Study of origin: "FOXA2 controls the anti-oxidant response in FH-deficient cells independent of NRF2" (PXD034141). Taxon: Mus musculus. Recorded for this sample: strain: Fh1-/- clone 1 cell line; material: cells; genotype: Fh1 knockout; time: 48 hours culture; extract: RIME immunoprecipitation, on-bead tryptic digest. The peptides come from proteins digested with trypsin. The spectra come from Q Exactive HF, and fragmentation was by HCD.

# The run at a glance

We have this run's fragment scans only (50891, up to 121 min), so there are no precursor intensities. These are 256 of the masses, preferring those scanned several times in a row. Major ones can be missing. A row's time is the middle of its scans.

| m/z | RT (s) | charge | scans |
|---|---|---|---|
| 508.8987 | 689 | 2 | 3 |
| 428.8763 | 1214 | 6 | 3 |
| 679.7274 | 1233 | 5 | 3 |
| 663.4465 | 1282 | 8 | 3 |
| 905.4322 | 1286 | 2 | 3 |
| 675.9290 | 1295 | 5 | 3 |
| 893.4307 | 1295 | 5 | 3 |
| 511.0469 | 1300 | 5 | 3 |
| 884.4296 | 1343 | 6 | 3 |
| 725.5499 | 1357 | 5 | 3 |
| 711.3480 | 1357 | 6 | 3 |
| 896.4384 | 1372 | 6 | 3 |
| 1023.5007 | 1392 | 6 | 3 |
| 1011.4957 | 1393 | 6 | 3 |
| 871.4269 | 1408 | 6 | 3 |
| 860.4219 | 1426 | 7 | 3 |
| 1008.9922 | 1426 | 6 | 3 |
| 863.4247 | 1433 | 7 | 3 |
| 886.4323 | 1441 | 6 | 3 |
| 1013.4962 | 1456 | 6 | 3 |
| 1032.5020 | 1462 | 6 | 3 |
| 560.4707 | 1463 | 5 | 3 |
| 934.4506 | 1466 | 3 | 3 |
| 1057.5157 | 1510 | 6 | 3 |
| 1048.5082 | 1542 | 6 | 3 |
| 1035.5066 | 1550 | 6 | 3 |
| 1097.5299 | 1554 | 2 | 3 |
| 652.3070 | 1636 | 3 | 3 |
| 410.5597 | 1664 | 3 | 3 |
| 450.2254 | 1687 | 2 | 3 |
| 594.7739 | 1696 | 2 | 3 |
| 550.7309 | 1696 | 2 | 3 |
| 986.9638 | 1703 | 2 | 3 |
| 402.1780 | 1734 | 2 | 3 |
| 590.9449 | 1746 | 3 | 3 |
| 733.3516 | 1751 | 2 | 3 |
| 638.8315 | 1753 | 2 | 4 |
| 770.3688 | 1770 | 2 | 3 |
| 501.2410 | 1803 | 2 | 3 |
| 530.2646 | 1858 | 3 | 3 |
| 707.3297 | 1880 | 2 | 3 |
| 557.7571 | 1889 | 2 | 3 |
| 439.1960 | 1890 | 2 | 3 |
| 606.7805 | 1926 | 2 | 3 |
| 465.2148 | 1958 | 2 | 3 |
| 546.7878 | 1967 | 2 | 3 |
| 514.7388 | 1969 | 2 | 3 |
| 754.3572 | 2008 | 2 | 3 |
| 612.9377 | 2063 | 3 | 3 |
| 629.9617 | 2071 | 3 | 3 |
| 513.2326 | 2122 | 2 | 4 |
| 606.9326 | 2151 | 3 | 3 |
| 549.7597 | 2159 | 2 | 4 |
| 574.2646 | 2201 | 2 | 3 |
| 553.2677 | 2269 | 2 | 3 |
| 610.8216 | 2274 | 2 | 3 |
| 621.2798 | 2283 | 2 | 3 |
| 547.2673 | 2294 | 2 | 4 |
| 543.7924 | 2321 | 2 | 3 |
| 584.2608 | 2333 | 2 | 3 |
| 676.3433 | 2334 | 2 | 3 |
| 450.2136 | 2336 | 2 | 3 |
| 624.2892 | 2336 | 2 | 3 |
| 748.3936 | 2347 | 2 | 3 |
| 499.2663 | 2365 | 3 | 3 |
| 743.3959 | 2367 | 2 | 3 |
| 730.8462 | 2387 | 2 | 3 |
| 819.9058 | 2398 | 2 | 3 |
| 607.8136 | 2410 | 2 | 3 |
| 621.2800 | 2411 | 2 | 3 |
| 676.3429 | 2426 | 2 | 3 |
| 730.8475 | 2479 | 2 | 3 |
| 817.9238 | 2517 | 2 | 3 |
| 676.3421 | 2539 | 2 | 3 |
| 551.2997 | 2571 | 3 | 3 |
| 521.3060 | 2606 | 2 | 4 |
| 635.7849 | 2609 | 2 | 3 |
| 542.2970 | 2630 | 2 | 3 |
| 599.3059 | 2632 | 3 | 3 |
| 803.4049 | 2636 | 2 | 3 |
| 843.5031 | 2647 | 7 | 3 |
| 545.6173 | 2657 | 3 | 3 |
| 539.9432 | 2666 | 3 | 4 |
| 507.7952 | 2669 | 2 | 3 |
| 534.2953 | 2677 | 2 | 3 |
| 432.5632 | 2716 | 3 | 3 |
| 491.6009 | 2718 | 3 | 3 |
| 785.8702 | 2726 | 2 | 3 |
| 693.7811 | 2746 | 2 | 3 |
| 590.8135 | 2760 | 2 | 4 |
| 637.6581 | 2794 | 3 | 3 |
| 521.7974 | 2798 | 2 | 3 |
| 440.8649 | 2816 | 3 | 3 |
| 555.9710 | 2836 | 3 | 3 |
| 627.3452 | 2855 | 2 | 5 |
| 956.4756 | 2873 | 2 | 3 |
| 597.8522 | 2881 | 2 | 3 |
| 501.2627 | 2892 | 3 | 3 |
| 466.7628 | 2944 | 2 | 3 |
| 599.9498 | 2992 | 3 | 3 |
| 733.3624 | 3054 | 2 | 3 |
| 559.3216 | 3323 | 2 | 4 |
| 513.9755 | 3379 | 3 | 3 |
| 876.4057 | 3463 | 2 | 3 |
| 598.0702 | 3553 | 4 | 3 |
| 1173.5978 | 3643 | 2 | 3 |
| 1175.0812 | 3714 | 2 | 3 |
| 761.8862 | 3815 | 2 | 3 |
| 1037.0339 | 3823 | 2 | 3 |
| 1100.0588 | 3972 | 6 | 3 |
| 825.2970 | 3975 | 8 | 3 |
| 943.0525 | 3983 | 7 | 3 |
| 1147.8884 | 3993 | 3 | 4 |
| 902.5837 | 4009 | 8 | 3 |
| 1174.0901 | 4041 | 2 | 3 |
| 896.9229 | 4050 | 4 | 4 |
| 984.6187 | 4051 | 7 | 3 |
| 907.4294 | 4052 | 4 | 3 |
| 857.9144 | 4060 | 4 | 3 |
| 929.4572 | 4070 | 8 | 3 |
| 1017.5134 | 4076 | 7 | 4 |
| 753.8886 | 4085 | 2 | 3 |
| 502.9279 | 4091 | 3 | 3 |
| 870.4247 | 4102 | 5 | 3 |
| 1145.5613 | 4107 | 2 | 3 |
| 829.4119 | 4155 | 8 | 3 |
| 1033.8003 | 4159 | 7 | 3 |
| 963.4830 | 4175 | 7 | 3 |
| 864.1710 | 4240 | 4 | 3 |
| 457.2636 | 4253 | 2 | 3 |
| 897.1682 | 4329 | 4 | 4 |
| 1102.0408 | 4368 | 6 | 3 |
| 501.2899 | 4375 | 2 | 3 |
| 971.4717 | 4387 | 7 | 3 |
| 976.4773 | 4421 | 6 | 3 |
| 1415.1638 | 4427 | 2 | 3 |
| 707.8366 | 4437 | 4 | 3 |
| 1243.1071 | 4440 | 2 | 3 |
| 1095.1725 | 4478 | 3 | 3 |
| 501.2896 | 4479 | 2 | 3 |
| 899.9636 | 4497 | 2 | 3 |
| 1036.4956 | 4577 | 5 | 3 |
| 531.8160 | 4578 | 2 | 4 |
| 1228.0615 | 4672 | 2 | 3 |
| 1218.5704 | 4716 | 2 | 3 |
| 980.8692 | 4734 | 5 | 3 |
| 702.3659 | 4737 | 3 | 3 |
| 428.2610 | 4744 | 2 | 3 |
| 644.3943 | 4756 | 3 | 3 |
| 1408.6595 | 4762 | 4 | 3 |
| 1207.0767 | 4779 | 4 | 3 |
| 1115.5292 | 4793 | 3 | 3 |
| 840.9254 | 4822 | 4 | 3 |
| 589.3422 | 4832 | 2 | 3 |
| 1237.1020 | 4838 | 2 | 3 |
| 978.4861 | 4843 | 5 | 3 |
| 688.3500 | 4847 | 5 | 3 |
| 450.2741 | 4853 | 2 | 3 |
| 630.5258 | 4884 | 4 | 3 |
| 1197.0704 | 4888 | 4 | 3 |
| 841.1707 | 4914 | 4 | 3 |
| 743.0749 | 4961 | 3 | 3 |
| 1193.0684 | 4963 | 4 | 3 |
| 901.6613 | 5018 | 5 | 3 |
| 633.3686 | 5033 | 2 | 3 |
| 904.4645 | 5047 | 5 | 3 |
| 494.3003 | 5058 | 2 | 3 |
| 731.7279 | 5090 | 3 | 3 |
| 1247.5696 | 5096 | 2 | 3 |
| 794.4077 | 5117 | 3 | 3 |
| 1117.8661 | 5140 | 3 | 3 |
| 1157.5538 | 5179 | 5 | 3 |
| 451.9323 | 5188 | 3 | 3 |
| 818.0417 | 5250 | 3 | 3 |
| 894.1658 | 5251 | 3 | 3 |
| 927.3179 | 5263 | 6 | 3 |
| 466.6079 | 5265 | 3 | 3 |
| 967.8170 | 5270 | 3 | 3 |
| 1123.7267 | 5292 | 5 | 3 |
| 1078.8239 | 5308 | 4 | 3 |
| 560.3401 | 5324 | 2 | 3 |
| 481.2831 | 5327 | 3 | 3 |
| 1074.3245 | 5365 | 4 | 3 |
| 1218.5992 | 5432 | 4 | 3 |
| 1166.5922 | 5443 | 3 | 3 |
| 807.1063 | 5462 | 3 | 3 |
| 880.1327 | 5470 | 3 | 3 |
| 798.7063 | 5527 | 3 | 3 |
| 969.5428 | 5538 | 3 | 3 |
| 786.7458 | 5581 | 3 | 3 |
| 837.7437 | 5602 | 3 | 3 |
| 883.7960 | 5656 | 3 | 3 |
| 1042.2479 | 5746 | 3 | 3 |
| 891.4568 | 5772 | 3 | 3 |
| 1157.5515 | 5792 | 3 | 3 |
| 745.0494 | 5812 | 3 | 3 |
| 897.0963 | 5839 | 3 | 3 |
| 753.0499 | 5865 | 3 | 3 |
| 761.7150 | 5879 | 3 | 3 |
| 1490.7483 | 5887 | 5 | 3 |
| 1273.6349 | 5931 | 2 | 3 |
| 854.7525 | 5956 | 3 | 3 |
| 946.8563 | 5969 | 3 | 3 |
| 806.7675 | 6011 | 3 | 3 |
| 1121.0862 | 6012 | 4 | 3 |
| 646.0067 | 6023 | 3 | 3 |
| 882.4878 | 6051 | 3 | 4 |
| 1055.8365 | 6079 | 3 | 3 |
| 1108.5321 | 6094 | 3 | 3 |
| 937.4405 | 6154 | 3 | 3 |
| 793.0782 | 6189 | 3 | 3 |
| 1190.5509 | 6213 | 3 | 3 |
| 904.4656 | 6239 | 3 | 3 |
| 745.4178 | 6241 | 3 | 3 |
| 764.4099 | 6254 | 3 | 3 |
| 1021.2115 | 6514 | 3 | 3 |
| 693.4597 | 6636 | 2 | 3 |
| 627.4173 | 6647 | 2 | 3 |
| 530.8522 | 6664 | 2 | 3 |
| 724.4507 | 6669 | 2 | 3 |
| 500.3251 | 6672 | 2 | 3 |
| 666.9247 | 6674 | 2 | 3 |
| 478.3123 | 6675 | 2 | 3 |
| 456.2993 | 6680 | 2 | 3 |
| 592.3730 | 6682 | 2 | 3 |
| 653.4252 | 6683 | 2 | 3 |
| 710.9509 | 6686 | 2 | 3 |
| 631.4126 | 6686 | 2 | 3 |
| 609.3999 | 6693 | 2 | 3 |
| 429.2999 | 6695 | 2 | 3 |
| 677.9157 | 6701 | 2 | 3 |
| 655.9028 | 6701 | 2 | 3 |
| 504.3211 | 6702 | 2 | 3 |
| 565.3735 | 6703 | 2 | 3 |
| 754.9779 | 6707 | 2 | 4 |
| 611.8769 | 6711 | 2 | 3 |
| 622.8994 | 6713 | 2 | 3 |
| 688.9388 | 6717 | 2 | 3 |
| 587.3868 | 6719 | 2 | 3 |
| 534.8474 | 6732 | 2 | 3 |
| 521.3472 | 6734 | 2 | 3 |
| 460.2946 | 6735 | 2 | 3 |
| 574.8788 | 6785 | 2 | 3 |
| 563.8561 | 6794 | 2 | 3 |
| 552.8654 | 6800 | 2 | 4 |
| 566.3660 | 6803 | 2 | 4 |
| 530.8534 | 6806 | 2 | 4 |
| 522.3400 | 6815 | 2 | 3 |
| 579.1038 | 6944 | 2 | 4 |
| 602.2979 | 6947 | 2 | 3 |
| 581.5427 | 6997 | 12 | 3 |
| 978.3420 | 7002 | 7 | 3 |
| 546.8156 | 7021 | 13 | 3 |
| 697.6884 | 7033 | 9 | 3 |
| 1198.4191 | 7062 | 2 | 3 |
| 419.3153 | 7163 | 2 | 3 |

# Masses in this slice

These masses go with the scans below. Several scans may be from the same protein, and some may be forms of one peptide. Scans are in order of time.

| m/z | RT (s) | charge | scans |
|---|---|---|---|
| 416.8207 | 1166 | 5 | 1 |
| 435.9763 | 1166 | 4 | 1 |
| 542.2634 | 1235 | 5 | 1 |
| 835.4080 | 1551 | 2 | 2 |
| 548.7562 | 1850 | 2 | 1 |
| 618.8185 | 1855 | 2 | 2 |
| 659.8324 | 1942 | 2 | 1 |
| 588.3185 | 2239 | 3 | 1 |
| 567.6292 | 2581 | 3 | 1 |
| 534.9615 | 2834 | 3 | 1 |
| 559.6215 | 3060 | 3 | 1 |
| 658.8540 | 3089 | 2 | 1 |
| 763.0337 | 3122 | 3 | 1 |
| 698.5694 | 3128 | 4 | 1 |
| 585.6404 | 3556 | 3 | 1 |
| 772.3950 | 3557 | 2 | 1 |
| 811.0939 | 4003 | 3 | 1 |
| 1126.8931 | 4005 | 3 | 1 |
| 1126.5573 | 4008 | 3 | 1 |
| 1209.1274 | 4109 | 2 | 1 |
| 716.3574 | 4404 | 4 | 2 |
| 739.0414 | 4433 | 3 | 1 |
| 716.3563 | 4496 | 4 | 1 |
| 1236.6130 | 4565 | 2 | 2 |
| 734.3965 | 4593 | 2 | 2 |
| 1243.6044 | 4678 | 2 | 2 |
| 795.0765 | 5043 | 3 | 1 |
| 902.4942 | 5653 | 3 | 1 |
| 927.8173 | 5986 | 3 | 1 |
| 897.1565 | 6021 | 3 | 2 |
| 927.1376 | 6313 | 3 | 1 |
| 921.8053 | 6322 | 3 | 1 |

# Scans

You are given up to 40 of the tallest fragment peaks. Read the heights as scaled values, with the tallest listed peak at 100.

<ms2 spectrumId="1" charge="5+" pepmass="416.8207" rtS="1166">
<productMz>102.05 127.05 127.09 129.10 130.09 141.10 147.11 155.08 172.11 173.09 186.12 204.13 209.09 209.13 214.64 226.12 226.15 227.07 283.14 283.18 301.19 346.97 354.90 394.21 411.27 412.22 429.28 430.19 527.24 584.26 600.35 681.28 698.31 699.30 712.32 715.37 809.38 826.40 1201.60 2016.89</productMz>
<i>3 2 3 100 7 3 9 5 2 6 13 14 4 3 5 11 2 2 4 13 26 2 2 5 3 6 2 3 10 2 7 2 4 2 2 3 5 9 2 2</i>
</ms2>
Identified fragments:
147.11 → y1 +K
204.13 → y2 +G
301.19 → y3 +P
429.28 → y4 +K
600.35 → y6 +GN
715.37 → y7 +D
226.15 → b2 +KP
283.18 → b3 +G
411.27 → b4 +K
826.40 → b8
129.10 → y1-H2O
130.09 → y1-NH3
186.12 → y2-H2O
209.13 → b2-NH3
809.38 → b8-NH3
412.22 → int. PGKE
430.19 → int. GKED
527.24 → int. PGKED
584.26 → int. PGKEDG
102.05 → imm(E)
Leading candidate: KPGKEDGNKPGKEDGNKPGK
How sure: confident
Source protein: Immunoglobulin G-binding protein A (spa, P38507, Staphylococcus aureus), a common contaminant

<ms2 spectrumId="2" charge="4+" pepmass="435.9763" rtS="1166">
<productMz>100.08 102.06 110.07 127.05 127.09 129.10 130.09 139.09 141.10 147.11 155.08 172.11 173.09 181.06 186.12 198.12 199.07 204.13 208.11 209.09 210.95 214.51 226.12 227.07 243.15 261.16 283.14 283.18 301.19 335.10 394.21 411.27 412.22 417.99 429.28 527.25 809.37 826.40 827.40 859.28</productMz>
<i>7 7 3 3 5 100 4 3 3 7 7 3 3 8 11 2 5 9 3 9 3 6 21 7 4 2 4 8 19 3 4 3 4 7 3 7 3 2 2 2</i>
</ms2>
Identified fragments: none
Leading candidate: unidentified

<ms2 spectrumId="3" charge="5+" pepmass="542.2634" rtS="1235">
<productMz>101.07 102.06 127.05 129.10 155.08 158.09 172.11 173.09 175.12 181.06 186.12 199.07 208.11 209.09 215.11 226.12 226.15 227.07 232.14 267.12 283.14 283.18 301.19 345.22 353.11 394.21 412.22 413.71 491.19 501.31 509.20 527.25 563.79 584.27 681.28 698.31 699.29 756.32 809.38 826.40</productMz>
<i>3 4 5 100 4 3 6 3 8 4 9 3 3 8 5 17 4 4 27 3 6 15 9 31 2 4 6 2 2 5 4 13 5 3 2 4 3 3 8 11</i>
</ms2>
Identified fragments:
301.19 → y3 +PGK
563.79 → y11++
756.32 → b6
584.27 → b10++
129.10 → y1-H2O
186.12 → y2-H2O
283.18 → y3-H2O
826.40 → y8-H2O
413.71 → y8-H2O++
102.06 → imm(E)
Leading candidate: (+26.02)-EEDNNKPGKEDGNKPGKEDGNKPGK
How sure: doubtful
Source protein: Immunoglobulin G-binding protein A (spa, P38507, Staphylococcus aureus), a common contaminant, if the peptide is right

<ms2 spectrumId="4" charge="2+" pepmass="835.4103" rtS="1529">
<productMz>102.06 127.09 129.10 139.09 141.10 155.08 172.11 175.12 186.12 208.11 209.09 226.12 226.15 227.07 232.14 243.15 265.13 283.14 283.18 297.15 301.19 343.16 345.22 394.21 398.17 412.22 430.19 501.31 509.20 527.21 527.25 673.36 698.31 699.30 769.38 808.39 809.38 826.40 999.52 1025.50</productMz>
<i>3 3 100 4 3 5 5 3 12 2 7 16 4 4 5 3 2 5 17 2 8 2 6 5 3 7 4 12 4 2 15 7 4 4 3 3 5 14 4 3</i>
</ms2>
Identified fragments:
155.08 → b2 +PG
283.18 → b3 +K
412.22 → b4 +E
527.25 → b5 +D
698.31 → b7 +GN
826.40 → b8 +K
129.10 → y1-H2O
243.15 → y2-H2O
394.21 → b4-H2O
808.39 → b8-H2O
809.38 → b8-NH3
127.09 → a2
430.19 → int. GKED
102.06 → imm(E)
Leading candidate: PGKEDGNKPGKEDGNK
How sure: fairly confident

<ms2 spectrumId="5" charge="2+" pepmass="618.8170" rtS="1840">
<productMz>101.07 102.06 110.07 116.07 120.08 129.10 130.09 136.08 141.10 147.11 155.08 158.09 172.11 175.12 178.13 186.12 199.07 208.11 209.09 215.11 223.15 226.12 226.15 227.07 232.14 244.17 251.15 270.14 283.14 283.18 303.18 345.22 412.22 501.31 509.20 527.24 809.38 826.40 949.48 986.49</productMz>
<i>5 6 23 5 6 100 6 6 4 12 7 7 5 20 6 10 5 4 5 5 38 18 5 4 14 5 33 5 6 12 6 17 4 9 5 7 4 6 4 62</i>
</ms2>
Identified fragments:
175.12 → y1 +R
303.18 → y2 +Q
986.49 → y8
251.15 → b2 +HL
158.09 → y1-NH3
223.15 → a2
101.07 → imm(Q)
102.06 → imm(E)
110.07 → imm(H)
Leading candidate: HLPNLTEEQR
How sure: tentative
Source protein: Immunoglobulin G-binding protein A (spa, P38507, Staphylococcus aureus), a common contaminant, if the peptide is right

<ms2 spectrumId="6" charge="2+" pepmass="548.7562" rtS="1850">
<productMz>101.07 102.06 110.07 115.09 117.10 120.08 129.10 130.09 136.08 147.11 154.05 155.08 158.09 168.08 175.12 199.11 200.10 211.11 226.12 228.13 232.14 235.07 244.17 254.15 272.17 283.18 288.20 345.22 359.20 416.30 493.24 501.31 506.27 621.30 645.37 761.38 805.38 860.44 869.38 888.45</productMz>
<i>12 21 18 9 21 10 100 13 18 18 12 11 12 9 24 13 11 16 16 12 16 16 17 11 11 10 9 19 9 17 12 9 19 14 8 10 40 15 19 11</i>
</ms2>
Identified fragments:
175.12 → y1 +R
272.17 → y2 +P
359.20 → y3 +S
506.27 → y4 +F
621.30 → y5 +D
869.38 → y7 +TM(+15.99)
228.13 → b2 +VQ
158.09 → y1-NH3
805.38 → y7-CH4SO
211.11 → b2-NH3
101.07 → imm(Q)
120.08 → imm(F)
Leading candidate: VQTM(+15.99)DFSPR
How sure: confident
Source protein: U3 small nucleolar RNA-associated protein 18 homolog (Utp18, Q5SSI6)

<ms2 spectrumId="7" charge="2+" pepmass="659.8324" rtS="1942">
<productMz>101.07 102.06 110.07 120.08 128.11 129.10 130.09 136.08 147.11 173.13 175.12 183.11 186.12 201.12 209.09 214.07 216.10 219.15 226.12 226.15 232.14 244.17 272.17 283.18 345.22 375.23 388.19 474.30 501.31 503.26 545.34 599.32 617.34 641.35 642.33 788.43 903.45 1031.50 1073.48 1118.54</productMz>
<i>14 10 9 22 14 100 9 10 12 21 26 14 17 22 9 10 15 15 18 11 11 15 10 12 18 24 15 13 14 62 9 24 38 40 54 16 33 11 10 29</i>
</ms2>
Identified fragments:
175.12 → y1 +R
375.23 → y3 +SL
474.30 → y4 +V
545.34 → y5 +A
788.43 → y7 +EN
903.45 → y8 +D
1031.50 → y9 +Q
1118.54 → y10 +S
201.12 → b2 +VT
183.11 → b2-H2O
173.13 → a2
101.07 → imm(Q)
102.06 → imm(E)
Leading candidate: VTSQDENAVSLR
How sure: confident
Source protein: Ribosomal L1 domain-containing protein 1 (Rsl1d1, Q8BVY0)

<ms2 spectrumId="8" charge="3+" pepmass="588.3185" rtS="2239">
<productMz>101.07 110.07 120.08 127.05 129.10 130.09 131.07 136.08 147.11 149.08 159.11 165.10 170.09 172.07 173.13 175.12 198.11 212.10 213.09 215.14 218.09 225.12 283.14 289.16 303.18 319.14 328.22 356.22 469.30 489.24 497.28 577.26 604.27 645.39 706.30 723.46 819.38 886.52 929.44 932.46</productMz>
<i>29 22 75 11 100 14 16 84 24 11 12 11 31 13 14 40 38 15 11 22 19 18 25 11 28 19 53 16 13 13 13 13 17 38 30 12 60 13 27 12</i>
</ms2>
Identified fragments:
147.11 → y1 +K
932.46 → y9
172.07 → b2 +NG
129.10 → y1-H2O
130.09 → y1-NH3
110.07 → imm(H)
Leading candidate: NGVHVVKPGDTVNDIAK
How sure: tentative
Source protein: Immunoglobulin G-binding protein A (spa, P38507, Staphylococcus aureus), a common contaminant, if the peptide is right

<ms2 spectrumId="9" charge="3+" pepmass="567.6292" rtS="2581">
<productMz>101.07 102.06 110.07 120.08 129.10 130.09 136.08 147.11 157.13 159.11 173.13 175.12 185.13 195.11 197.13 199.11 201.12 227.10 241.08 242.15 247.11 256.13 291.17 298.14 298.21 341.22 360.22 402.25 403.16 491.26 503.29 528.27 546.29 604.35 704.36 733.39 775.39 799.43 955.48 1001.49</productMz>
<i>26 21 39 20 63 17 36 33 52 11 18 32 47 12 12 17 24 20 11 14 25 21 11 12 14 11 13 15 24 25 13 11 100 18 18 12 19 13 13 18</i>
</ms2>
Identified fragments:
147.11 → y1 +K
291.17 → y3 +SG
546.29 → y6 +PGT
704.36 → y8 +SA
775.39 → y9 +A
1001.49 → y11 +PE
185.13 → b2 +AL
298.21 → b3 +L
129.10 → y1-H2O
130.09 → y1-NH3
528.27 → y6-H2O
157.13 → a2
256.13 → int. SAP
298.14 → int. PEA
102.06 → imm(E)
Leading candidate: ALLATETPEASAPGTSGK
How sure: fairly confident
Source protein: Ribosomal L1 domain-containing protein 1 (Rsl1d1, Q8BVY0)

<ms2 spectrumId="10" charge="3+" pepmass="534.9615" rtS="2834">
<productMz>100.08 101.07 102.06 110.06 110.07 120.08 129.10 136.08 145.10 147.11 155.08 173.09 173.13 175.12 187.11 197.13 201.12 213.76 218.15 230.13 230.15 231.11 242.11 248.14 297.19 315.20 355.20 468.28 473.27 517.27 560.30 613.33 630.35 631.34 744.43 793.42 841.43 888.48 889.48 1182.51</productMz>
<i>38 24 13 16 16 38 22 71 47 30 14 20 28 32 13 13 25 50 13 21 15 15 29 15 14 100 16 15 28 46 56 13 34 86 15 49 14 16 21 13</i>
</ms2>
Identified fragments:
147.11 → y1 +K
218.15 → y2 +A
315.20 → y3 +P
473.27 → y5 +SA
560.30 → y6 +S
631.34 → y7 +A
744.43 → y8 +L
888.48 → y10 +SG
173.09 → b2 +AT
129.10 → y1-H2O
201.12 → y2-NH3
297.19 → y3-H2O
613.33 → y7-H2O
155.08 → b2-H2O
242.11 → b3-H2O
355.20 → b4-H2O
468.28 → b5-H2O
145.10 → a2
101.07 → imm(Q)
Leading candidate: ATSLLTQSGLASSAPAK
How sure: confident
Source protein: Ribosomal L1 domain-containing protein 1 (Rsl1d1, Q8BVY0)

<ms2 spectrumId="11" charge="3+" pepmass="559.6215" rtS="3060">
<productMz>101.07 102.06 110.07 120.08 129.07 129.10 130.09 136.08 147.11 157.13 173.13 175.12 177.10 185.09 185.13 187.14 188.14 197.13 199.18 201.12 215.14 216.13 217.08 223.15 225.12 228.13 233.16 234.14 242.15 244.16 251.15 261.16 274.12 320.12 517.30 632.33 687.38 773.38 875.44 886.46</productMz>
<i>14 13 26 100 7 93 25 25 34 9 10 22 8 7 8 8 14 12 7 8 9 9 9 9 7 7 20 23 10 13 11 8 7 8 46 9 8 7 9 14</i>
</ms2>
Identified fragments:
147.11 → y1 +K
234.14 → y2 +S
517.30 → y5 +PSV
632.33 → y6 +D
875.44 → y8 +KD
129.10 → y1-H2O
130.09 → y1-NH3
216.13 → y2-H2O
129.07 → a1
101.07 → imm(Q)
120.08 → imm(F)
Leading candidate: (+42.01)-NGFIQSLKDDPSVSK
How sure: doubtful
Source protein: Immunoglobulin G-binding protein A (spa, P38507, Staphylococcus aureus), a common contaminant, if the peptide is right

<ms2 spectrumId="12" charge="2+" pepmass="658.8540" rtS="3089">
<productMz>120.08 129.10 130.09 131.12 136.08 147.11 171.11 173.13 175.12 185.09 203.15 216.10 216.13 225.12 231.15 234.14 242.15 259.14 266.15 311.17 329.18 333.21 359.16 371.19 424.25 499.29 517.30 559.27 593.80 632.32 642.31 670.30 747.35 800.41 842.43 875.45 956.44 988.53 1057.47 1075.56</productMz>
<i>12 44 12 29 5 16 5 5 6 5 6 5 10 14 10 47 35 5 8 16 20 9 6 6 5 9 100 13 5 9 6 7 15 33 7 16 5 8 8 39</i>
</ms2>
Identified fragments:
147.11 → y1 +K
234.14 → y2 +S
333.21 → y3 +V
517.30 → y5 +PS
632.32 → y6 +D
747.35 → y7 +D
875.45 → y8 +K
988.53 → y9 +L
1075.56 → y10 +S
242.15 → b2 +IQ
329.18 → b3 +S
800.41 → b7
129.10 → y1-H2O
130.09 → y1-NH3
216.13 → y2-H2O
499.29 → y5-H2O
593.80 → y11-NH3++
225.12 → b2-NH3
311.17 → b3-H2O
424.25 → b4-H2O
185.09 → int. PS
216.10 → int. QS
359.16 → int. KDD
371.19 → int. PSVS
Leading candidate: IQSLKDDPSVSK
How sure: confident
Source protein: Immunoglobulin G-binding protein A (spa, P38507, Staphylococcus aureus), a common contaminant

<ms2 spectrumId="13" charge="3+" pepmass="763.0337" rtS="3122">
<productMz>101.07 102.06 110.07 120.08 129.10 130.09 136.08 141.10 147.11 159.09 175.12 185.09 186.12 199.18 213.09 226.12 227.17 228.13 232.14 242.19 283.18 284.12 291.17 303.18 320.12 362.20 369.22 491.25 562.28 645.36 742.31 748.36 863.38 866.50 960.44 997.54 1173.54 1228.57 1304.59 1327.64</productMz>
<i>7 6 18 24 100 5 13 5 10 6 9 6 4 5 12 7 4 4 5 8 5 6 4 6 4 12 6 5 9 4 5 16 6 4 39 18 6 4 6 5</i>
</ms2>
Identified fragments:
147.11 → y1 +K
291.17 → y3 +GS
362.20 → y4 +A
491.25 → y5 +E
562.28 → y6 +A
748.36 → y7 +W
863.38 → y8 +D
960.44 → y9 +P
1173.54 → y12 +GGV
1304.59 → y13 +M
242.19 → b2 +LK
1228.57 → b11
1327.64 → b12 +V
129.10 → y1-H2O
130.09 → y1-NH3
185.09 → int. PD-CO
213.09 → int. PD
101.07 → imm(Q)
102.06 → imm(E)
110.07 → imm(H)
120.08 → imm(F)
159.09 → imm(W)
Leading candidate: LKEEFQHAMGGVPDWAEAGSK
How sure: confident
Source protein: U3 small nucleolar RNA-associated protein 18 homolog (Utp18, Q5SSI6)

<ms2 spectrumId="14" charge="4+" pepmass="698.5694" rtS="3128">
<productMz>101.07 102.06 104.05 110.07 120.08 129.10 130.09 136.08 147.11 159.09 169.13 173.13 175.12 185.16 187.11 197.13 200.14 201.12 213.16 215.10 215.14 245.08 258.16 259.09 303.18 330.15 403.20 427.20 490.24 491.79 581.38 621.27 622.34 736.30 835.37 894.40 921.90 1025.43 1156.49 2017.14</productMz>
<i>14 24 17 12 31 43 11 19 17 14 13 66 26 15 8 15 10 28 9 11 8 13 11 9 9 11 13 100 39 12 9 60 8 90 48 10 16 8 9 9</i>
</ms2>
Identified fragments:
175.12 → y1 +R
403.20 → y3 +NN
490.24 → y4 +S
621.27 → y5 +M
736.30 → y6 +D
835.37 → y7 +V
129.10 → b2++ +KK
581.38 → b5 +QPV
921.90 → b15++
169.13 → int. PV-CO
185.16 → int. IV-CO
187.11 → int. VD-CO
197.13 → int. PV
213.16 → int. IV
215.10 → int. VD
245.08 → int. DE
259.09 → int. EE
101.07 → imm(Q)
102.06 → imm(E)
104.05 → imm(M)
159.09 → imm(W)
Leading candidate: KKQPVWVDEDDEDEEIVDMSNNR at M+1
How sure: fairly confident
Source protein: U3 small nucleolar RNA-associated protein 18 homolog (Utp18, Q5SSI6)

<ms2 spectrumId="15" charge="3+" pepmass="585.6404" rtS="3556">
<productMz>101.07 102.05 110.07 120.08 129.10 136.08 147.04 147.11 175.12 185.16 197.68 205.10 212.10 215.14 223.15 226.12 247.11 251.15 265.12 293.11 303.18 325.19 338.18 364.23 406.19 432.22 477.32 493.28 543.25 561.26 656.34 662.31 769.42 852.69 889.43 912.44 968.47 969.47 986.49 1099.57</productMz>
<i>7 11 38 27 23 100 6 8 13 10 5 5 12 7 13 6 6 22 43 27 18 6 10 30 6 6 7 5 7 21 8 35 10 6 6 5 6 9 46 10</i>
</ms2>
Identified fragments:
175.12 → y1 +R
303.18 → y2 +Q
432.22 → y3 +E
561.26 → y4 +E
662.31 → y5 +T
889.43 → y7 +NL
986.49 → y8 +P
1099.57 → y9 +L
293.11 → b2 +YE
406.19 → b3 +I
656.34 → b5 +LH
769.42 → b6 +L
543.25 → y4-H2O
968.47 → y8-H2O
969.47 → y8-NH3
265.12 → a2
212.10 → int. PN
215.14 → int. LT
223.15 → int. LH-CO
251.15 → int. LH
325.19 → int. LPN
364.23 → int. ILH
477.32 → int. ILHL
493.28 → int. EILH
101.07 → imm(Q)
102.05 → imm(E)
110.07 → imm(H)
136.08 → imm(Y)
Leading candidate: YEILHLPNLTEEQR
How sure: confident
Source protein: Immunoglobulin G-binding protein A (spa, P38507, Staphylococcus aureus), a common contaminant

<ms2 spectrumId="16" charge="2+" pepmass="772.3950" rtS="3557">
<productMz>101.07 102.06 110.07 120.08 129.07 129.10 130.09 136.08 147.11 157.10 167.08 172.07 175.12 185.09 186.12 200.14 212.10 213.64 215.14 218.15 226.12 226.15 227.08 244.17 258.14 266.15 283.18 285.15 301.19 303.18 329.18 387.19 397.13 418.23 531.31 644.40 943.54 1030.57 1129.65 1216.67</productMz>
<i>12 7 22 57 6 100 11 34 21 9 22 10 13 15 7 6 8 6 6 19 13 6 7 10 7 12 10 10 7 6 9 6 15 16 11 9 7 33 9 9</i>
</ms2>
Identified fragments:
147.11 → y1 +K
218.15 → y2 +A
418.23 → y4 +AE
531.31 → y5 +L
644.40 → y6 +I
943.54 → y8 +K(+42.01)E
1030.57 → y9 +S
1129.65 → y10 +V
1216.67 → y11 +S
129.10 → y1-H2O
130.09 → y1-NH3
200.14 → y2-H2O
329.18 → y3-H2O
397.13 → b4-H2O
387.19 → int. SK(+42.01)E
102.06 → imm(E)
Leading candidate: DDPSVSK(+42.01)EILAEAK
How sure: fairly confident
Source protein: Immunoglobulin G-binding protein A (spa, P38507, Staphylococcus aureus), a common contaminant

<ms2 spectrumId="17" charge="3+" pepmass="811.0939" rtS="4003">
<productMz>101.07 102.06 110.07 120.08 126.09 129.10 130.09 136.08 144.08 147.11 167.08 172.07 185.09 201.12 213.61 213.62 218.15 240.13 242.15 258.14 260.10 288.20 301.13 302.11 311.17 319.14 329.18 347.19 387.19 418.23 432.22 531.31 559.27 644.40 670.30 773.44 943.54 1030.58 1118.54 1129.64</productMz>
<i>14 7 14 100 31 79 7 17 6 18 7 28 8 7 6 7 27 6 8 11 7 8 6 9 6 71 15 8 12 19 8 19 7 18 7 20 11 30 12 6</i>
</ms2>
Against scan 16, this peptide measures about 887.48 Da heavier. The peaks in common include scan 16's y1, y2, y4, y5, y6, y8, y9 and y10.
Identified fragments:
147.11 → y1 +K
218.15 → y2 +A
347.19 → y3 +E
418.23 → y4 +A
531.31 → y5 +L
644.40 → y6 +I
773.44 → y7 +E
943.54 → y8 +K(+42.01)
1030.58 → y9 +S
1129.64 → y10 +V
172.07 → b2 +NG
319.14 → b3 +F
432.22 → b4 +I
1118.54 → b10
129.10 → y1-H2O
130.09 → y1-NH3
201.12 → y2-NH3
329.18 → y3-H2O
301.13 → b3-H2O
302.11 → b3-NH3
144.08 → a2
167.08 → int. PS-H2O
185.09 → int. PS
240.13 → int. SK(+42.01)-H2O
242.15 → int. IQ
258.14 → int. SK(+42.01)
387.19 → int. SK(+42.01)E
101.07 → imm(Q)
102.06 → imm(E)
120.08 → imm(F)
126.09 → imm(K(ac)-NH3)
Leading candidate: NGFIQSLKDDPSVSK(+42.01)EILAEAK
How sure: fairly confident
Source protein: Immunoglobulin G-binding protein A (spa, P38507, Staphylococcus aureus), a common contaminant

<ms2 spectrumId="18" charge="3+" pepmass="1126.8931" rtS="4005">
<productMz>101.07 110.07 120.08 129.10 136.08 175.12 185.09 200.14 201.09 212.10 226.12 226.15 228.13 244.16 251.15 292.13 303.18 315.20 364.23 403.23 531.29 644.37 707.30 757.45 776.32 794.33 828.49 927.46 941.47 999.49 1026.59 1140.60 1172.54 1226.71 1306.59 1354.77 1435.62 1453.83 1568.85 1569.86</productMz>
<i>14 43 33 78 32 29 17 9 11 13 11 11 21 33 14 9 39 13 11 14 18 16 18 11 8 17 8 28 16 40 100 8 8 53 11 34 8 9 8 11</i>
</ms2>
Identified fragments:
175.12 → y1 +R
403.23 → y3 +LD
531.29 → y4 +Q
644.37 → y5 +L
757.45 → y6 +L
828.49 → y7 +A
1026.59 → y9 +PT
1226.71 → y11 +VT
1354.77 → y12 +Q
1453.83 → y13 +V
1568.85 → y14 +D
707.30 → b7
794.33 → b8 +S
1306.59 → b14
1435.62 → b15 +E
776.32 → b8-H2O
185.09 → int. SP
200.14 → int. VQ-CO
201.09 → int. AE
228.13 → int. VQ
101.07 → imm(Q)
1569.86 → y14 isotope
Leading candidate: M(+15.99)KGSASESPSASVAEATTTDVQVTPTALLQLDR at M+1
How sure: fairly confident
Source protein: Ribosomal L1 domain-containing protein 1 (Rsl1d1, Q8BVY0)

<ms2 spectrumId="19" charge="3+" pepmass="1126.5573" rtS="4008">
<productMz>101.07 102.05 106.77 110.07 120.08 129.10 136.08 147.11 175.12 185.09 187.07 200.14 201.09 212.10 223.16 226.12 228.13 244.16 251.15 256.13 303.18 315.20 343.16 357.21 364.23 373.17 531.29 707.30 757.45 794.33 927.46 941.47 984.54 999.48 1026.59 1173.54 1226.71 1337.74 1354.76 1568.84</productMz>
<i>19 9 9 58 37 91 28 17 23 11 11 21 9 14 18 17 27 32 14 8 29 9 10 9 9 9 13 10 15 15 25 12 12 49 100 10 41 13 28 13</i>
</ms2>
Identified fragments:
175.12 → y1 +R
531.29 → y4 +QLD
757.45 → y6 +LL
1026.59 → y9 +PTA
1226.71 → y11 +VT
1354.76 → y12 +Q
707.30 → b7
794.33 → b8 +S
1337.74 → y12-NH3
256.13 → int. PSA
343.16 → int. DVQ
373.17 → int. AEAT
101.07 → imm(Q)
102.05 → imm(E)
Leading candidate: M(+15.99)KGSASESPSASVAEATTTDVQVTPTALLQLDR
How sure: fairly confident
Source protein: Ribosomal L1 domain-containing protein 1 (Rsl1d1, Q8BVY0)

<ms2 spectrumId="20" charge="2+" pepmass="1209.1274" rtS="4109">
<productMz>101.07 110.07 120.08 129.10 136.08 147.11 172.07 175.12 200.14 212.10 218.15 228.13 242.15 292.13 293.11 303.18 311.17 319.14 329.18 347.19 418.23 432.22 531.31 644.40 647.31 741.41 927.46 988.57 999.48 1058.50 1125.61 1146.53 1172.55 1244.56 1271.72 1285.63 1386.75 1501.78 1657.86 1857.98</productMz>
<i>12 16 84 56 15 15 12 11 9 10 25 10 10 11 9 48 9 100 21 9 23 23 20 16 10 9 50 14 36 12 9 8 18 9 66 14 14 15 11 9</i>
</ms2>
Relative to scan 17, this peptide measures about 14.02 Da lighter. Shared peaks include that scan's b3, b4, y1, y2, y3, y4, y5 and y6.
Identified fragments:
147.11 → y1 +K
218.15 → y2 +A
347.19 → y3 +E
418.23 → y4 +A
531.31 → y5 +L
644.40 → y6 +I
988.57 → y9 +SKE
1271.72 → y12 +PSV
1386.75 → y13 +D
1501.78 → y14 +D
1657.86 → y15 +K(+27.99)
1857.98 → y17 +SL
172.07 → b2 +NG
319.14 → b3 +F
432.22 → b4 +I
647.31 → b6 +QS
1146.53 → b10
129.10 → y1-H2O
200.14 → y2-H2O
329.18 → y3-H2O
242.15 → int. IQ
101.07 → imm(Q)
120.08 → imm(F)
Leading candidate: NGFIQSLK(+27.99)DDPSVSKEILAEAK
How sure: fairly confident
Source protein: Immunoglobulin G-binding protein A (spa, P38507, Staphylococcus aureus), a common contaminant

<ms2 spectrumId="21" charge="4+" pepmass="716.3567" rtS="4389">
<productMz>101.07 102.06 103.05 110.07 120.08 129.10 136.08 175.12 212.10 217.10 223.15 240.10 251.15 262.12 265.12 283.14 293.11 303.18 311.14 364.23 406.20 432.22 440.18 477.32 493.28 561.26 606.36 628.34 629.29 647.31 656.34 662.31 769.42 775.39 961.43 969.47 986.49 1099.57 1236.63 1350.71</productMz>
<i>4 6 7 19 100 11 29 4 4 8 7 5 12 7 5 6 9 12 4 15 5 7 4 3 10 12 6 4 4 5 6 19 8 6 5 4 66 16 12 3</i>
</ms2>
Relative to scan 15, this peptide measures about 1107.50 Da heavier. Shared peaks include scan 15's y1, y2, y3, y4, y5, y8 and y9.
Identified fragments:
175.12 → y1 +R
303.18 → y2 +Q
432.22 → y3 +E
561.26 → y4 +E
662.31 → y5 +T
986.49 → y8 +PNL
1099.57 → y9 +L
1236.63 → y10 +H
262.12 → b2 +FN
647.31 → b5 +KEQ
961.43 → b8 +QN(+0.98)A
969.47 → y8-NH3
212.10 → int. PN
223.15 → int. LH-CO
251.15 → int. LH
265.12 → int. YE-CO
283.14 → int. FY-CO
293.11 → int. YE
311.14 → int. FY
364.23 → int. ILH
406.20 → int. YEI
440.18 → int. FYE
477.32 → int. ILHL
493.28 → int. EILH
101.07 → imm(Q)
102.06 → imm(E)
110.07 → imm(H)
120.08 → imm(F)
136.08 → imm(Y)
Leading candidate: FNKEQQN(+0.98)AFYEILHLPNLTEEQR
How sure: leaning
Other candidates: FNKEQQ(+0.98)NAFYEILHLPNLTEEQR (doubtful); FNKEQQNAFYEILHLPNLTEEQR at M+1 (doubtful)
Source protein: Immunoglobulin G-binding protein A (spa, P38507, Staphylococcus aureus), a common contaminant

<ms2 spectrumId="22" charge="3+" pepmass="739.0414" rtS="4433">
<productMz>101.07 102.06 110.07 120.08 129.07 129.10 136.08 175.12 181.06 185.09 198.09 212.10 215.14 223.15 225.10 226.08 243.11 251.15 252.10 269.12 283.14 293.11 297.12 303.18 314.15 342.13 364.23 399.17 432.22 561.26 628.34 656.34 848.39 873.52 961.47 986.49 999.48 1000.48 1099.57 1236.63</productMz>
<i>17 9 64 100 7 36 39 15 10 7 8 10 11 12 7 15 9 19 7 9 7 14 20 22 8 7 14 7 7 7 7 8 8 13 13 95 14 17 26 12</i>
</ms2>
Compared with scan 15, the neutral mass is about 460.20 Da heavier. Recurring here: scan 15's y1, y2, y3, y4, y8 and y9.
Identified fragments:
175.12 → y1 +R
303.18 → y2 +Q
432.22 → y3 +E
561.26 → y4 +E
986.49 → y8
1099.57 → y9 +L
1236.63 → y10 +H
243.11 → b2 +QN
314.15 → b3 +A
225.10 → b2-H2O
226.08 → b2-NH3
297.12 → b3-NH3
848.39 → b7-H2O
961.47 → b8-H2O
101.07 → a1
212.10 → int. PN
215.14 → int. LT
223.15 → int. LH-CO
251.15 → int. LH
293.11 → int. YE
364.23 → int. ILH
102.06 → imm(E)
110.07 → imm(H)
120.08 → imm(F)
136.08 → imm(Y)
Leading candidate: QNAFYEILHLPNLTEEQR
How sure: confident
Source protein: Immunoglobulin G-binding protein A (spa, P38507, Staphylococcus aureus), a common contaminant

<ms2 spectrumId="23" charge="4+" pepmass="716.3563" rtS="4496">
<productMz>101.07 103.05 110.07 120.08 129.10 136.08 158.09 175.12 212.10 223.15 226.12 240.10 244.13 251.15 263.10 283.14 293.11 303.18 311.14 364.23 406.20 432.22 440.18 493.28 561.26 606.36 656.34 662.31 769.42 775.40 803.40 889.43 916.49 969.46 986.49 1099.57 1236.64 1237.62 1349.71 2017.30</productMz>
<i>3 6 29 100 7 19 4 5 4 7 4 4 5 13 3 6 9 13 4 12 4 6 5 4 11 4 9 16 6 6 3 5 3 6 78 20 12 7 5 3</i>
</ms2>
Against scan 22, this peptide measures about 647.29 Da heavier. Shared peaks include that scan's y1, y2, y3, y4, y8, y9 and y10.
Identified fragments:
175.12 → y1 +R
303.18 → y2 +Q
432.22 → y3 +E
561.26 → y4 +E
662.31 → y5 +T
775.40 → y6 +L
889.43 → y7 +N
986.49 → y8 +P
1099.57 → y9 +L
1236.64 → y10 +H
1349.71 → y11 +L
263.10 → b2 +FN(+0.98)
158.09 → y1-NH3
969.46 → y8-NH3
212.10 → int. PN
223.15 → int. LH-CO
244.13 → int. N(+0.98)K
251.15 → int. LH
283.14 → int. FY-CO
293.11 → int. YE
311.14 → int. FY
364.23 → int. ILH
406.20 → int. YEI
440.18 → int. FYE
493.28 → int. EILH
101.07 → imm(Q)
110.07 → imm(H)
120.08 → imm(F)
136.08 → imm(Y)
Leading candidate: FN(+0.98)KEQQNAFYEILHLPNLTEEQR
How sure: leaning
Other candidates: FNKEQQN(+0.98)AFYEILHLPNLTEEQR (doubtful)
Too few site-determining ions to place the modification firmly.
Source protein: Immunoglobulin G-binding protein A (spa, P38507, Staphylococcus aureus), a common contaminant

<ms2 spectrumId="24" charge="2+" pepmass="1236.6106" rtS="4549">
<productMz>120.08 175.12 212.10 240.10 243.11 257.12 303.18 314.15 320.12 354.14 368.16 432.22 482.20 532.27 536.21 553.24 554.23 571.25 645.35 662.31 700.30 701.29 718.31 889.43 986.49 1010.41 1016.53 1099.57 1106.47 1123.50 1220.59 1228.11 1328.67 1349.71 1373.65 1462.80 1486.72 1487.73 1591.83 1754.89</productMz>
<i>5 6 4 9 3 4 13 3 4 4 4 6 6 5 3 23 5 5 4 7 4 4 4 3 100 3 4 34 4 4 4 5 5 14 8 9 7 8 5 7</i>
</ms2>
Compared with scan 22, this peptide measures about 257.10 Da heavier. Recurring here: scan 22's y1, y2, y3, y8 and y9. Shifted by that mass: scan 22's b3 to 571.25 (b5 here).
Identified fragments:
175.12 → y1 +R
303.18 → y2 +Q
432.22 → y3 +E
662.31 → y5 +TE
889.43 → y7 +NL
986.49 → y8 +P
1099.57 → y9 +L
1349.71 → y11 +LH
1462.80 → y12 +I
1591.83 → y13 +E
1754.89 → y14 +Y
571.25 → b5
718.31 → b6 +F
1010.41 → b8 +YE
1123.50 → b9 +I
1373.65 → b11 +LH
1486.72 → b12 +L
240.10 → b2-H2O
368.16 → b3-H2O
482.20 → b4-H2O
553.24 → b5-H2O
554.23 → b5-NH3
700.30 → b6-H2O
701.29 → b6-NH3
1106.47 → b9-NH3
1228.11 → precursor-NH3++
212.10 → int. PN
243.11 → int. QN
257.12 → int. QQ
314.15 → int. QNA
120.08 → imm(F)
1487.73 → b12 isotope
Leading candidate: EQQNAFYEILHLPNLTEEQR
How sure: confident
Source protein: Immunoglobulin G-binding protein A (spa, P38507, Staphylococcus aureus), a common contaminant

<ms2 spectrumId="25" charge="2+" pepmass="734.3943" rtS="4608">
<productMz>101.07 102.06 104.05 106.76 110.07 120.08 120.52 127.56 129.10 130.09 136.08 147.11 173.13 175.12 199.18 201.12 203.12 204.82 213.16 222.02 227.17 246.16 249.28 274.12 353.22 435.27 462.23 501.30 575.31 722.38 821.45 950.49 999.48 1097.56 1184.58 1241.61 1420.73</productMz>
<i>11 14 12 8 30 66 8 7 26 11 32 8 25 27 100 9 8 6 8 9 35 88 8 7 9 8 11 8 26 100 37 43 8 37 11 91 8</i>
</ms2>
Identified fragments:
175.12 → y1 +R
246.16 → y2 +A
462.23 → y4 +TD
575.31 → y5 +I
722.38 → y6 +F
821.45 → y7 +V
950.49 → y8 +E
1097.56 → y9 +F
1184.58 → y10 +S
1241.61 → y11 +G
227.17 → b2 +LL
353.22 → b4-H2O
199.18 → a2
102.06 → imm(E)
120.08 → imm(F)
Leading candidate: LLGSFEVFITDAR
How sure: confident
Source protein: Ribosomal L1 domain-containing protein 1 (Rsl1d1, Q8BVY0)

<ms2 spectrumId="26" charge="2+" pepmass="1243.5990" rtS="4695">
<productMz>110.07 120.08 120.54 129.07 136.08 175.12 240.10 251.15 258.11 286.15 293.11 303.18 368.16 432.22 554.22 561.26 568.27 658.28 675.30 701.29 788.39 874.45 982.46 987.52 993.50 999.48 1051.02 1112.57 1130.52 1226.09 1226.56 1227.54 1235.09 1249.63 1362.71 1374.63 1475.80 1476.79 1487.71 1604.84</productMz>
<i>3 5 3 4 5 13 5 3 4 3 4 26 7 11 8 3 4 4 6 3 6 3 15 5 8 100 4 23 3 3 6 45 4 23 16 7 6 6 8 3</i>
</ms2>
Identified fragments:
175.12 → y1 +R
303.18 → y2 +Q
432.22 → y3 +E
561.26 → y4 +E
675.30 → y5 +N
788.39 → y6 +L
999.48 → y8 +PN
1112.57 → y9 +L
1249.63 → y10 +H
1362.71 → y11 +L
1475.80 → y12 +I
1604.84 → y13 +E
993.50 → y16++ +AFY
1051.02 → y17++ +N(+0.98)
258.11 → b2 +EQ
1374.63 → b11
1487.71 → b12 +L
286.15 → y2-NH3
658.28 → y5-NH3
982.46 → y8-NH3
240.10 → b2-H2O
368.16 → b3-H2O
554.22 → b5-H2O
701.29 → b6-H2O
1235.09 → precursor-NH3++
251.15 → int. LH
293.11 → int. YE
568.27 → int. PNLNE
110.07 → imm(H)
120.08 → imm(F)
136.08 → imm(Y)
1476.79 → y12 isotope
Leading candidate: EQQN(+0.98)AFYEILHLPNLNEEQR
How sure: confident
Source protein: Immunoglobulin G-binding protein A (spa, P38507, Staphylococcus aureus), a common contaminant

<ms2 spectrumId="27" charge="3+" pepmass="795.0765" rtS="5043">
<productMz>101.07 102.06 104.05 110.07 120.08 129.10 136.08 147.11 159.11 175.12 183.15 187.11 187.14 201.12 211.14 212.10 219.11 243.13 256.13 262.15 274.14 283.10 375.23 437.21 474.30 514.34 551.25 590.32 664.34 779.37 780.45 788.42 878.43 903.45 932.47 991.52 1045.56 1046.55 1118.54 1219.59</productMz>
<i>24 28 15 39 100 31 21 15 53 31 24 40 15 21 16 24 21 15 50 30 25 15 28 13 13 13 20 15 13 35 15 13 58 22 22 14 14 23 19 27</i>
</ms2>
Compared with scan 7, the neutral mass is about 1064.56 Da heavier. Recurring here: that scan's y1, y3, y4, y7, y8 and y10.
Identified fragments:
175.12 → y1 +R
375.23 → y3 +SL
474.30 → y4 +V
788.42 → y7 +ENA
903.45 → y8 +D
1118.54 → y10 +SQ
1219.59 → y11 +T
187.11 → b2 +SV
274.14 → b3 +S
551.25 → y10-NH3++
256.13 → b3-H2O
159.11 → a2
183.15 → int. LP-CO
201.12 → int. SL
211.14 → int. LP
101.07 → imm(Q)
102.06 → imm(E)
120.08 → imm(F)
Leading candidate: SVSLPIFSSFVTSQDENAVSLR
How sure: fairly confident
Source protein: Ribosomal L1 domain-containing protein 1 (Rsl1d1, Q8BVY0)

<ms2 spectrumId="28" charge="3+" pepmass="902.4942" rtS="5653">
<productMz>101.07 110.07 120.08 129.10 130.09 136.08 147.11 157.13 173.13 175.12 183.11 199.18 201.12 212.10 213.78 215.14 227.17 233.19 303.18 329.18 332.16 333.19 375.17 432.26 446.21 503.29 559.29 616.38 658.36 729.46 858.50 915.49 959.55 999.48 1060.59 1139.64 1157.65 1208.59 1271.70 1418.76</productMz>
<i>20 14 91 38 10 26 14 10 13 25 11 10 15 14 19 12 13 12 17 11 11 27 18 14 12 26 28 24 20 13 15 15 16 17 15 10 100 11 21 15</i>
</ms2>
Identified fragments:
175.12 → y1 +R
333.19 → y3 +AS
432.26 → y4 +V
503.29 → y5 +A
616.38 → y6 +L
729.46 → y7 +I
858.50 → y8 +E
959.55 → y9 +T
1060.59 → y10 +T
1157.65 → y11 +P
1271.70 → y12 +N
1418.76 → y13 +F
332.16 → b3 +AIM(+15.99)
446.21 → b4 +N
559.29 → b5 +L
658.36 → b6 +V
915.49 → b9 +TGV
1139.64 → y11-H2O
157.13 → a2
173.13 → int. VT-CO
183.11 → int. VT-H2O
199.18 → int. IL-CO
201.12 → int. VT
212.10 → int. NP
227.17 → int. IL
329.18 → int. AVAS
375.17 → int. IM(+15.99)N
120.08 → imm(F)
Leading candidate: AIM(+15.99)NLVTGVTSLAFNPTTEILAVASR
How sure: fairly confident
Source protein: U3 small nucleolar RNA-associated protein 18 homolog (Utp18, Q5SSI6)

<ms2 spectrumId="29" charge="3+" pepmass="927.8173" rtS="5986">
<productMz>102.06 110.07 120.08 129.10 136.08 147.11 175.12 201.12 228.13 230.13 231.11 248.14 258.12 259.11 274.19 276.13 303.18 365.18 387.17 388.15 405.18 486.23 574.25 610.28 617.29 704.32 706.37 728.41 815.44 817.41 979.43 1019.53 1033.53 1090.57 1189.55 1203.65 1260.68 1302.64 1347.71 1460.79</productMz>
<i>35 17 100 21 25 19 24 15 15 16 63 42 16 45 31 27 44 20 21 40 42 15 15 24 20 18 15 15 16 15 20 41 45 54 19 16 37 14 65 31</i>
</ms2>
Identified fragments:
147.11 → y1 +K
365.18 → y3 +SM
728.41 → y6 +HLL
815.44 → y7 +S
1019.53 → y9 +GF
1090.57 → y10 +A
1203.65 → y11 +I
1260.68 → y12 +G
1347.71 → y13 +S
1460.79 → y14 +I
276.13 → b2 +QF
405.18 → b3 +E
129.10 → y1-H2O
258.12 → b2-H2O
259.11 → b2-NH3
387.17 → b3-H2O
388.15 → b3-NH3
486.23 → b4-H2O
574.25 → b5-NH3
1189.55 → b11-H2O
1302.64 → b12-H2O
248.14 → a2
201.12 → int. IS
617.29 → int. PDGSFL
102.06 → imm(E)
110.07 → imm(H)
120.08 → imm(F)
Leading candidate: QFEVSPDGSFLLISGIAGFSHLLSMK at M+1
How sure: fairly confident
Source protein: U3 small nucleolar RNA-associated protein 18 homolog (Utp18, Q5SSI6)

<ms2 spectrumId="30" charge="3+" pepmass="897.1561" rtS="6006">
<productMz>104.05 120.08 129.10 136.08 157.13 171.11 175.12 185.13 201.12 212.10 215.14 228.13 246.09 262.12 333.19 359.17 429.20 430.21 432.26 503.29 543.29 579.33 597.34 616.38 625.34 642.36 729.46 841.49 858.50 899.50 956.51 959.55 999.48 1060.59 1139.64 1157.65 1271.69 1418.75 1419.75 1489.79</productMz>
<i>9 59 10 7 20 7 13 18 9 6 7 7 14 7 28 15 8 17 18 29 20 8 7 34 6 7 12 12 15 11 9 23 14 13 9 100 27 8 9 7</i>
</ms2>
Compared with scan 28, the neutral mass is about 16.01 Da lighter. Shared peaks include scan 28's y4, y5, y6, y7, y8, y9, y10 and y11.
Identified fragments:
175.12 → y1 +R
333.19 → y3 +AS
432.26 → y4 +V
503.29 → y5 +A
616.38 → y6 +L
729.46 → y7 +I
858.50 → y8 +E
959.55 → y9 +T
1060.59 → y10 +T
1157.65 → y11 +P
579.33 → y11++
1489.79 → y14 +AFN
185.13 → b2 +AI
430.21 → b4 +MN
543.29 → b5 +L
642.36 → b6 +V
899.50 → b9 +TGV
1271.69 → b13
1139.64 → y11-H2O
625.34 → b6-NH3
157.13 → a2
171.11 → int. AV
201.12 → int. VT
212.10 → int. NP
228.13 → int. NL
246.09 → int. MN
262.12 → int. FN
359.17 → int. IMN
429.20 → int. PTTE
104.05 → imm(M)
120.08 → imm(F)
Leading candidate: AIMNLVTGVTSLAFNPTTEILAVASR
How sure: confident
Source protein: U3 small nucleolar RNA-associated protein 18 homolog (Utp18, Q5SSI6)

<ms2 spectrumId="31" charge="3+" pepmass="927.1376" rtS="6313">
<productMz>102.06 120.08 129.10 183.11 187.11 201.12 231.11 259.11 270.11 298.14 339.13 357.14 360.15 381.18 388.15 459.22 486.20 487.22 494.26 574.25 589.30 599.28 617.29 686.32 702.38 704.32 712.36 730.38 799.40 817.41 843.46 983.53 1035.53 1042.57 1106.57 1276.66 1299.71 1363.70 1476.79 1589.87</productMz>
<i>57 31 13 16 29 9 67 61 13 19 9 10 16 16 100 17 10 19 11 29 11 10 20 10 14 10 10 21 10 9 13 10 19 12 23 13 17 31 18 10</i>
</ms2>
Identified fragments:
381.18 → y3 +SM(+15.99)K
494.26 → y4 +L
1035.53 → y9
1106.57 → y10 +A
1276.66 → y12 +GI
1363.70 → y13 +S
1476.79 → y14 +I
1589.87 → y15 +L
259.11 → b2 +(-17.03)-QF
388.15 → b3 +E
487.22 → b4 +V
574.25 → b5 +S
129.10 → y1-H2O
1042.57 → y10-CH4SO
1299.71 → y13-CH4SO
231.11 → a2
360.15 → a3
459.22 → a4
183.11 → int. IS-H2O
187.11 → int. VS
201.12 → int. IS
270.11 → int. PDG
357.14 → int. SPDG
617.29 → int. PDGSFL
102.06 → imm(E)
120.08 → imm(F)
Leading candidate: (-17.03)-QFEVSPDGSFLLISGIAGFSHLLSM(+15.99)K
How sure: fairly confident
Source protein: U3 small nucleolar RNA-associated protein 18 homolog (Utp18, Q5SSI6)

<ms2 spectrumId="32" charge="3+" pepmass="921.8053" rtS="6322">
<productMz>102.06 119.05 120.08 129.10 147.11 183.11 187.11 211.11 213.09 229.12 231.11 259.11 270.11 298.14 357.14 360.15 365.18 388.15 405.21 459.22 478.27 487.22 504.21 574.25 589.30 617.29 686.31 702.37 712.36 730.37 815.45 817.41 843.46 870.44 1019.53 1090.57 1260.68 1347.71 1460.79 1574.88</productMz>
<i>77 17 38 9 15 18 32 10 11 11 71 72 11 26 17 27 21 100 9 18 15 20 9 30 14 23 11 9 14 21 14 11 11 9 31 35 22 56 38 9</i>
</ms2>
Compared with scan 31, the neutral mass is about 16.00 Da lighter. The peaks in common include scan 31's b2, b3, b4 and b5. Moved by the same mass: scan 31's y3 to 365.18, y4 to 478.27, y9 to 1019.53, y10 to 1090.57, y12 to 1260.68.
Identified fragments:
147.11 → y1 +K
365.18 → y3 +SM
478.27 → y4 +L
815.45 → y7 +SHL
1019.53 → y9 +GF
1090.57 → y10 +A
1260.68 → y12 +GI
1347.71 → y13 +S
1460.79 → y14 +I
259.11 → b2 +(-17.03)-QF
388.15 → b3 +E
487.22 → b4 +V
574.25 → b5 +S
129.10 → y1-H2O
231.11 → a2
360.15 → a3
459.22 → a4
187.11 → int. VS
211.11 → int. EV-H2O
213.09 → int. PD
229.12 → int. EV
270.11 → int. PDG
357.14 → int. SPDG
405.21 → int. GSFL
504.21 → int. PDGSF
617.29 → int. PDGSFL
102.06 → imm(E)
120.08 → imm(F)
Leading candidate: (-17.03)-QFEVSPDGSFLLISGIAGFSHLLSMK
How sure: confident
Source protein: U3 small nucleolar RNA-associated protein 18 homolog (Utp18, Q5SSI6)

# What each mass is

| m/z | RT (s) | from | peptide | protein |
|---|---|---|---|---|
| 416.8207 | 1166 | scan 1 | KPGKEDGNKPGKEDGNKPGK | spa of Staphylococcus aureus, a contaminant |
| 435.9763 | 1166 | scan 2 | unknown | - |
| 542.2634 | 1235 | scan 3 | (+26.02)-EEDNNKPGKEDGNKPGKEDGNKPGK (only a guess) | spa of Staphylococcus aureus, a contaminant, if the peptide is right |
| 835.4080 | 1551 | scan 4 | PGKEDGNKPGKEDGNK | - |
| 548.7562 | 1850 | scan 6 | VQTM(+15.99)DFSPR | Utp18 |
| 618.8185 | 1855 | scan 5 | HLPNLTEEQR (uncertain) | spa of Staphylococcus aureus, a contaminant, if the peptide is right |
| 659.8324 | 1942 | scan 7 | VTSQDENAVSLR | Rsl1d1 |
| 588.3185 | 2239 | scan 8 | NGVHVVKPGDTVNDIAK (uncertain) | spa of Staphylococcus aureus, a contaminant, if the peptide is right |
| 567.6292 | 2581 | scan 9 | ALLATETPEASAPGTSGK | Rsl1d1 |
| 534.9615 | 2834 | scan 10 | ATSLLTQSGLASSAPAK | Rsl1d1 |
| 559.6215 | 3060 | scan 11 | (+42.01)-NGFIQSLKDDPSVSK (only a guess) | spa of Staphylococcus aureus, a contaminant, if the peptide is right |
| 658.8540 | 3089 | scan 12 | IQSLKDDPSVSK | spa of Staphylococcus aureus, a contaminant |
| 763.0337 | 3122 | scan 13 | LKEEFQHAMGGVPDWAEAGSK | Utp18 |
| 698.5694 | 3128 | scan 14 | KKQPVWVDEDDEDEEIVDMSNNR at M+1 | Utp18 |
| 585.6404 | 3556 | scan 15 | YEILHLPNLTEEQR | spa of Staphylococcus aureus, a contaminant |
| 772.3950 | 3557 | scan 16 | DDPSVSK(+42.01)EILAEAK | spa of Staphylococcus aureus, a contaminant |
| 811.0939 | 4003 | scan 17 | NGFIQSLKDDPSVSK(+42.01)EILAEAK | spa of Staphylococcus aureus, a contaminant |
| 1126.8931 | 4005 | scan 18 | M(+15.99)KGSASESPSASVAEATTTDVQVTPTALLQLDR at M+1 | Rsl1d1 |
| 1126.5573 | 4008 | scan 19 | M(+15.99)KGSASESPSASVAEATTTDVQVTPTALLQLDR | Rsl1d1 |
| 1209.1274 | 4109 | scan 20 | NGFIQSLK(+27.99)DDPSVSKEILAEAK | spa of Staphylococcus aureus, a contaminant |
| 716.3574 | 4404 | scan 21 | FNKEQQN(+0.98)AFYEILHLPNLTEEQR (modification uncertain) | spa of Staphylococcus aureus, a contaminant |
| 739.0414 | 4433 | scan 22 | QNAFYEILHLPNLTEEQR | spa of Staphylococcus aureus, a contaminant |
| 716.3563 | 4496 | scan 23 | FN(+0.98)KEQQNAFYEILHLPNLTEEQR (site uncertain) | spa of Staphylococcus aureus, a contaminant |
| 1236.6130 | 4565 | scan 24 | EQQNAFYEILHLPNLTEEQR | spa of Staphylococcus aureus, a contaminant |
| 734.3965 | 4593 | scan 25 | LLGSFEVFITDAR | Rsl1d1 |
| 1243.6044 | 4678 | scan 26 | EQQN(+0.98)AFYEILHLPNLNEEQR | spa of Staphylococcus aureus, a contaminant |
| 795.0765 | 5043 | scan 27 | SVSLPIFSSFVTSQDENAVSLR | Rsl1d1 |
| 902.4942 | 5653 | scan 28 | AIM(+15.99)NLVTGVTSLAFNPTTEILAVASR | Utp18 |
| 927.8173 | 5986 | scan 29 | QFEVSPDGSFLLISGIAGFSHLLSMK at M+1 | Utp18 |
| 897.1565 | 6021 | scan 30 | AIMNLVTGVTSLAFNPTTEILAVASR | Utp18 |
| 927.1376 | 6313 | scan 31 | (-17.03)-QFEVSPDGSFLLISGIAGFSHLLSM(+15.99)K | Utp18 |
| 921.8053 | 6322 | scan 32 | (-17.03)-QFEVSPDGSFLLISGIAGFSHLLSMK | Utp18 |

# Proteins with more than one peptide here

- Scans 1, 12, 15, 16, 17, 20, 21, 22, 23, 24 and 26: 9 peptides of Immunoglobulin G-binding protein A (spa, P38507, Staphylococcus aureus), a common contaminant. These scans cover residues 219-238, 274-318 and 333-352 of its 508 residues. Scans 3, 5, 8 and 11 may belong here too.
- Scans 6, 13, 14, 28, 29, 30, 31 and 32: 5 peptides of U3 small nucleolar RNA-associated protein 18 homolog (Utp18, Q5SSI6). These scans cover residues 132-154, 177-197, 342-367, 464-489 and 520-528 of its 552 residues.
- Scans 7, 9, 10, 18, 19, 25 and 27: 6 peptides of Ribosomal L1 domain-containing protein 1 (Rsl1d1, Q8BVY0). These scans cover residues 1-33, 147-159, 257-278, 309-325 and 393-410 of its 452 residues.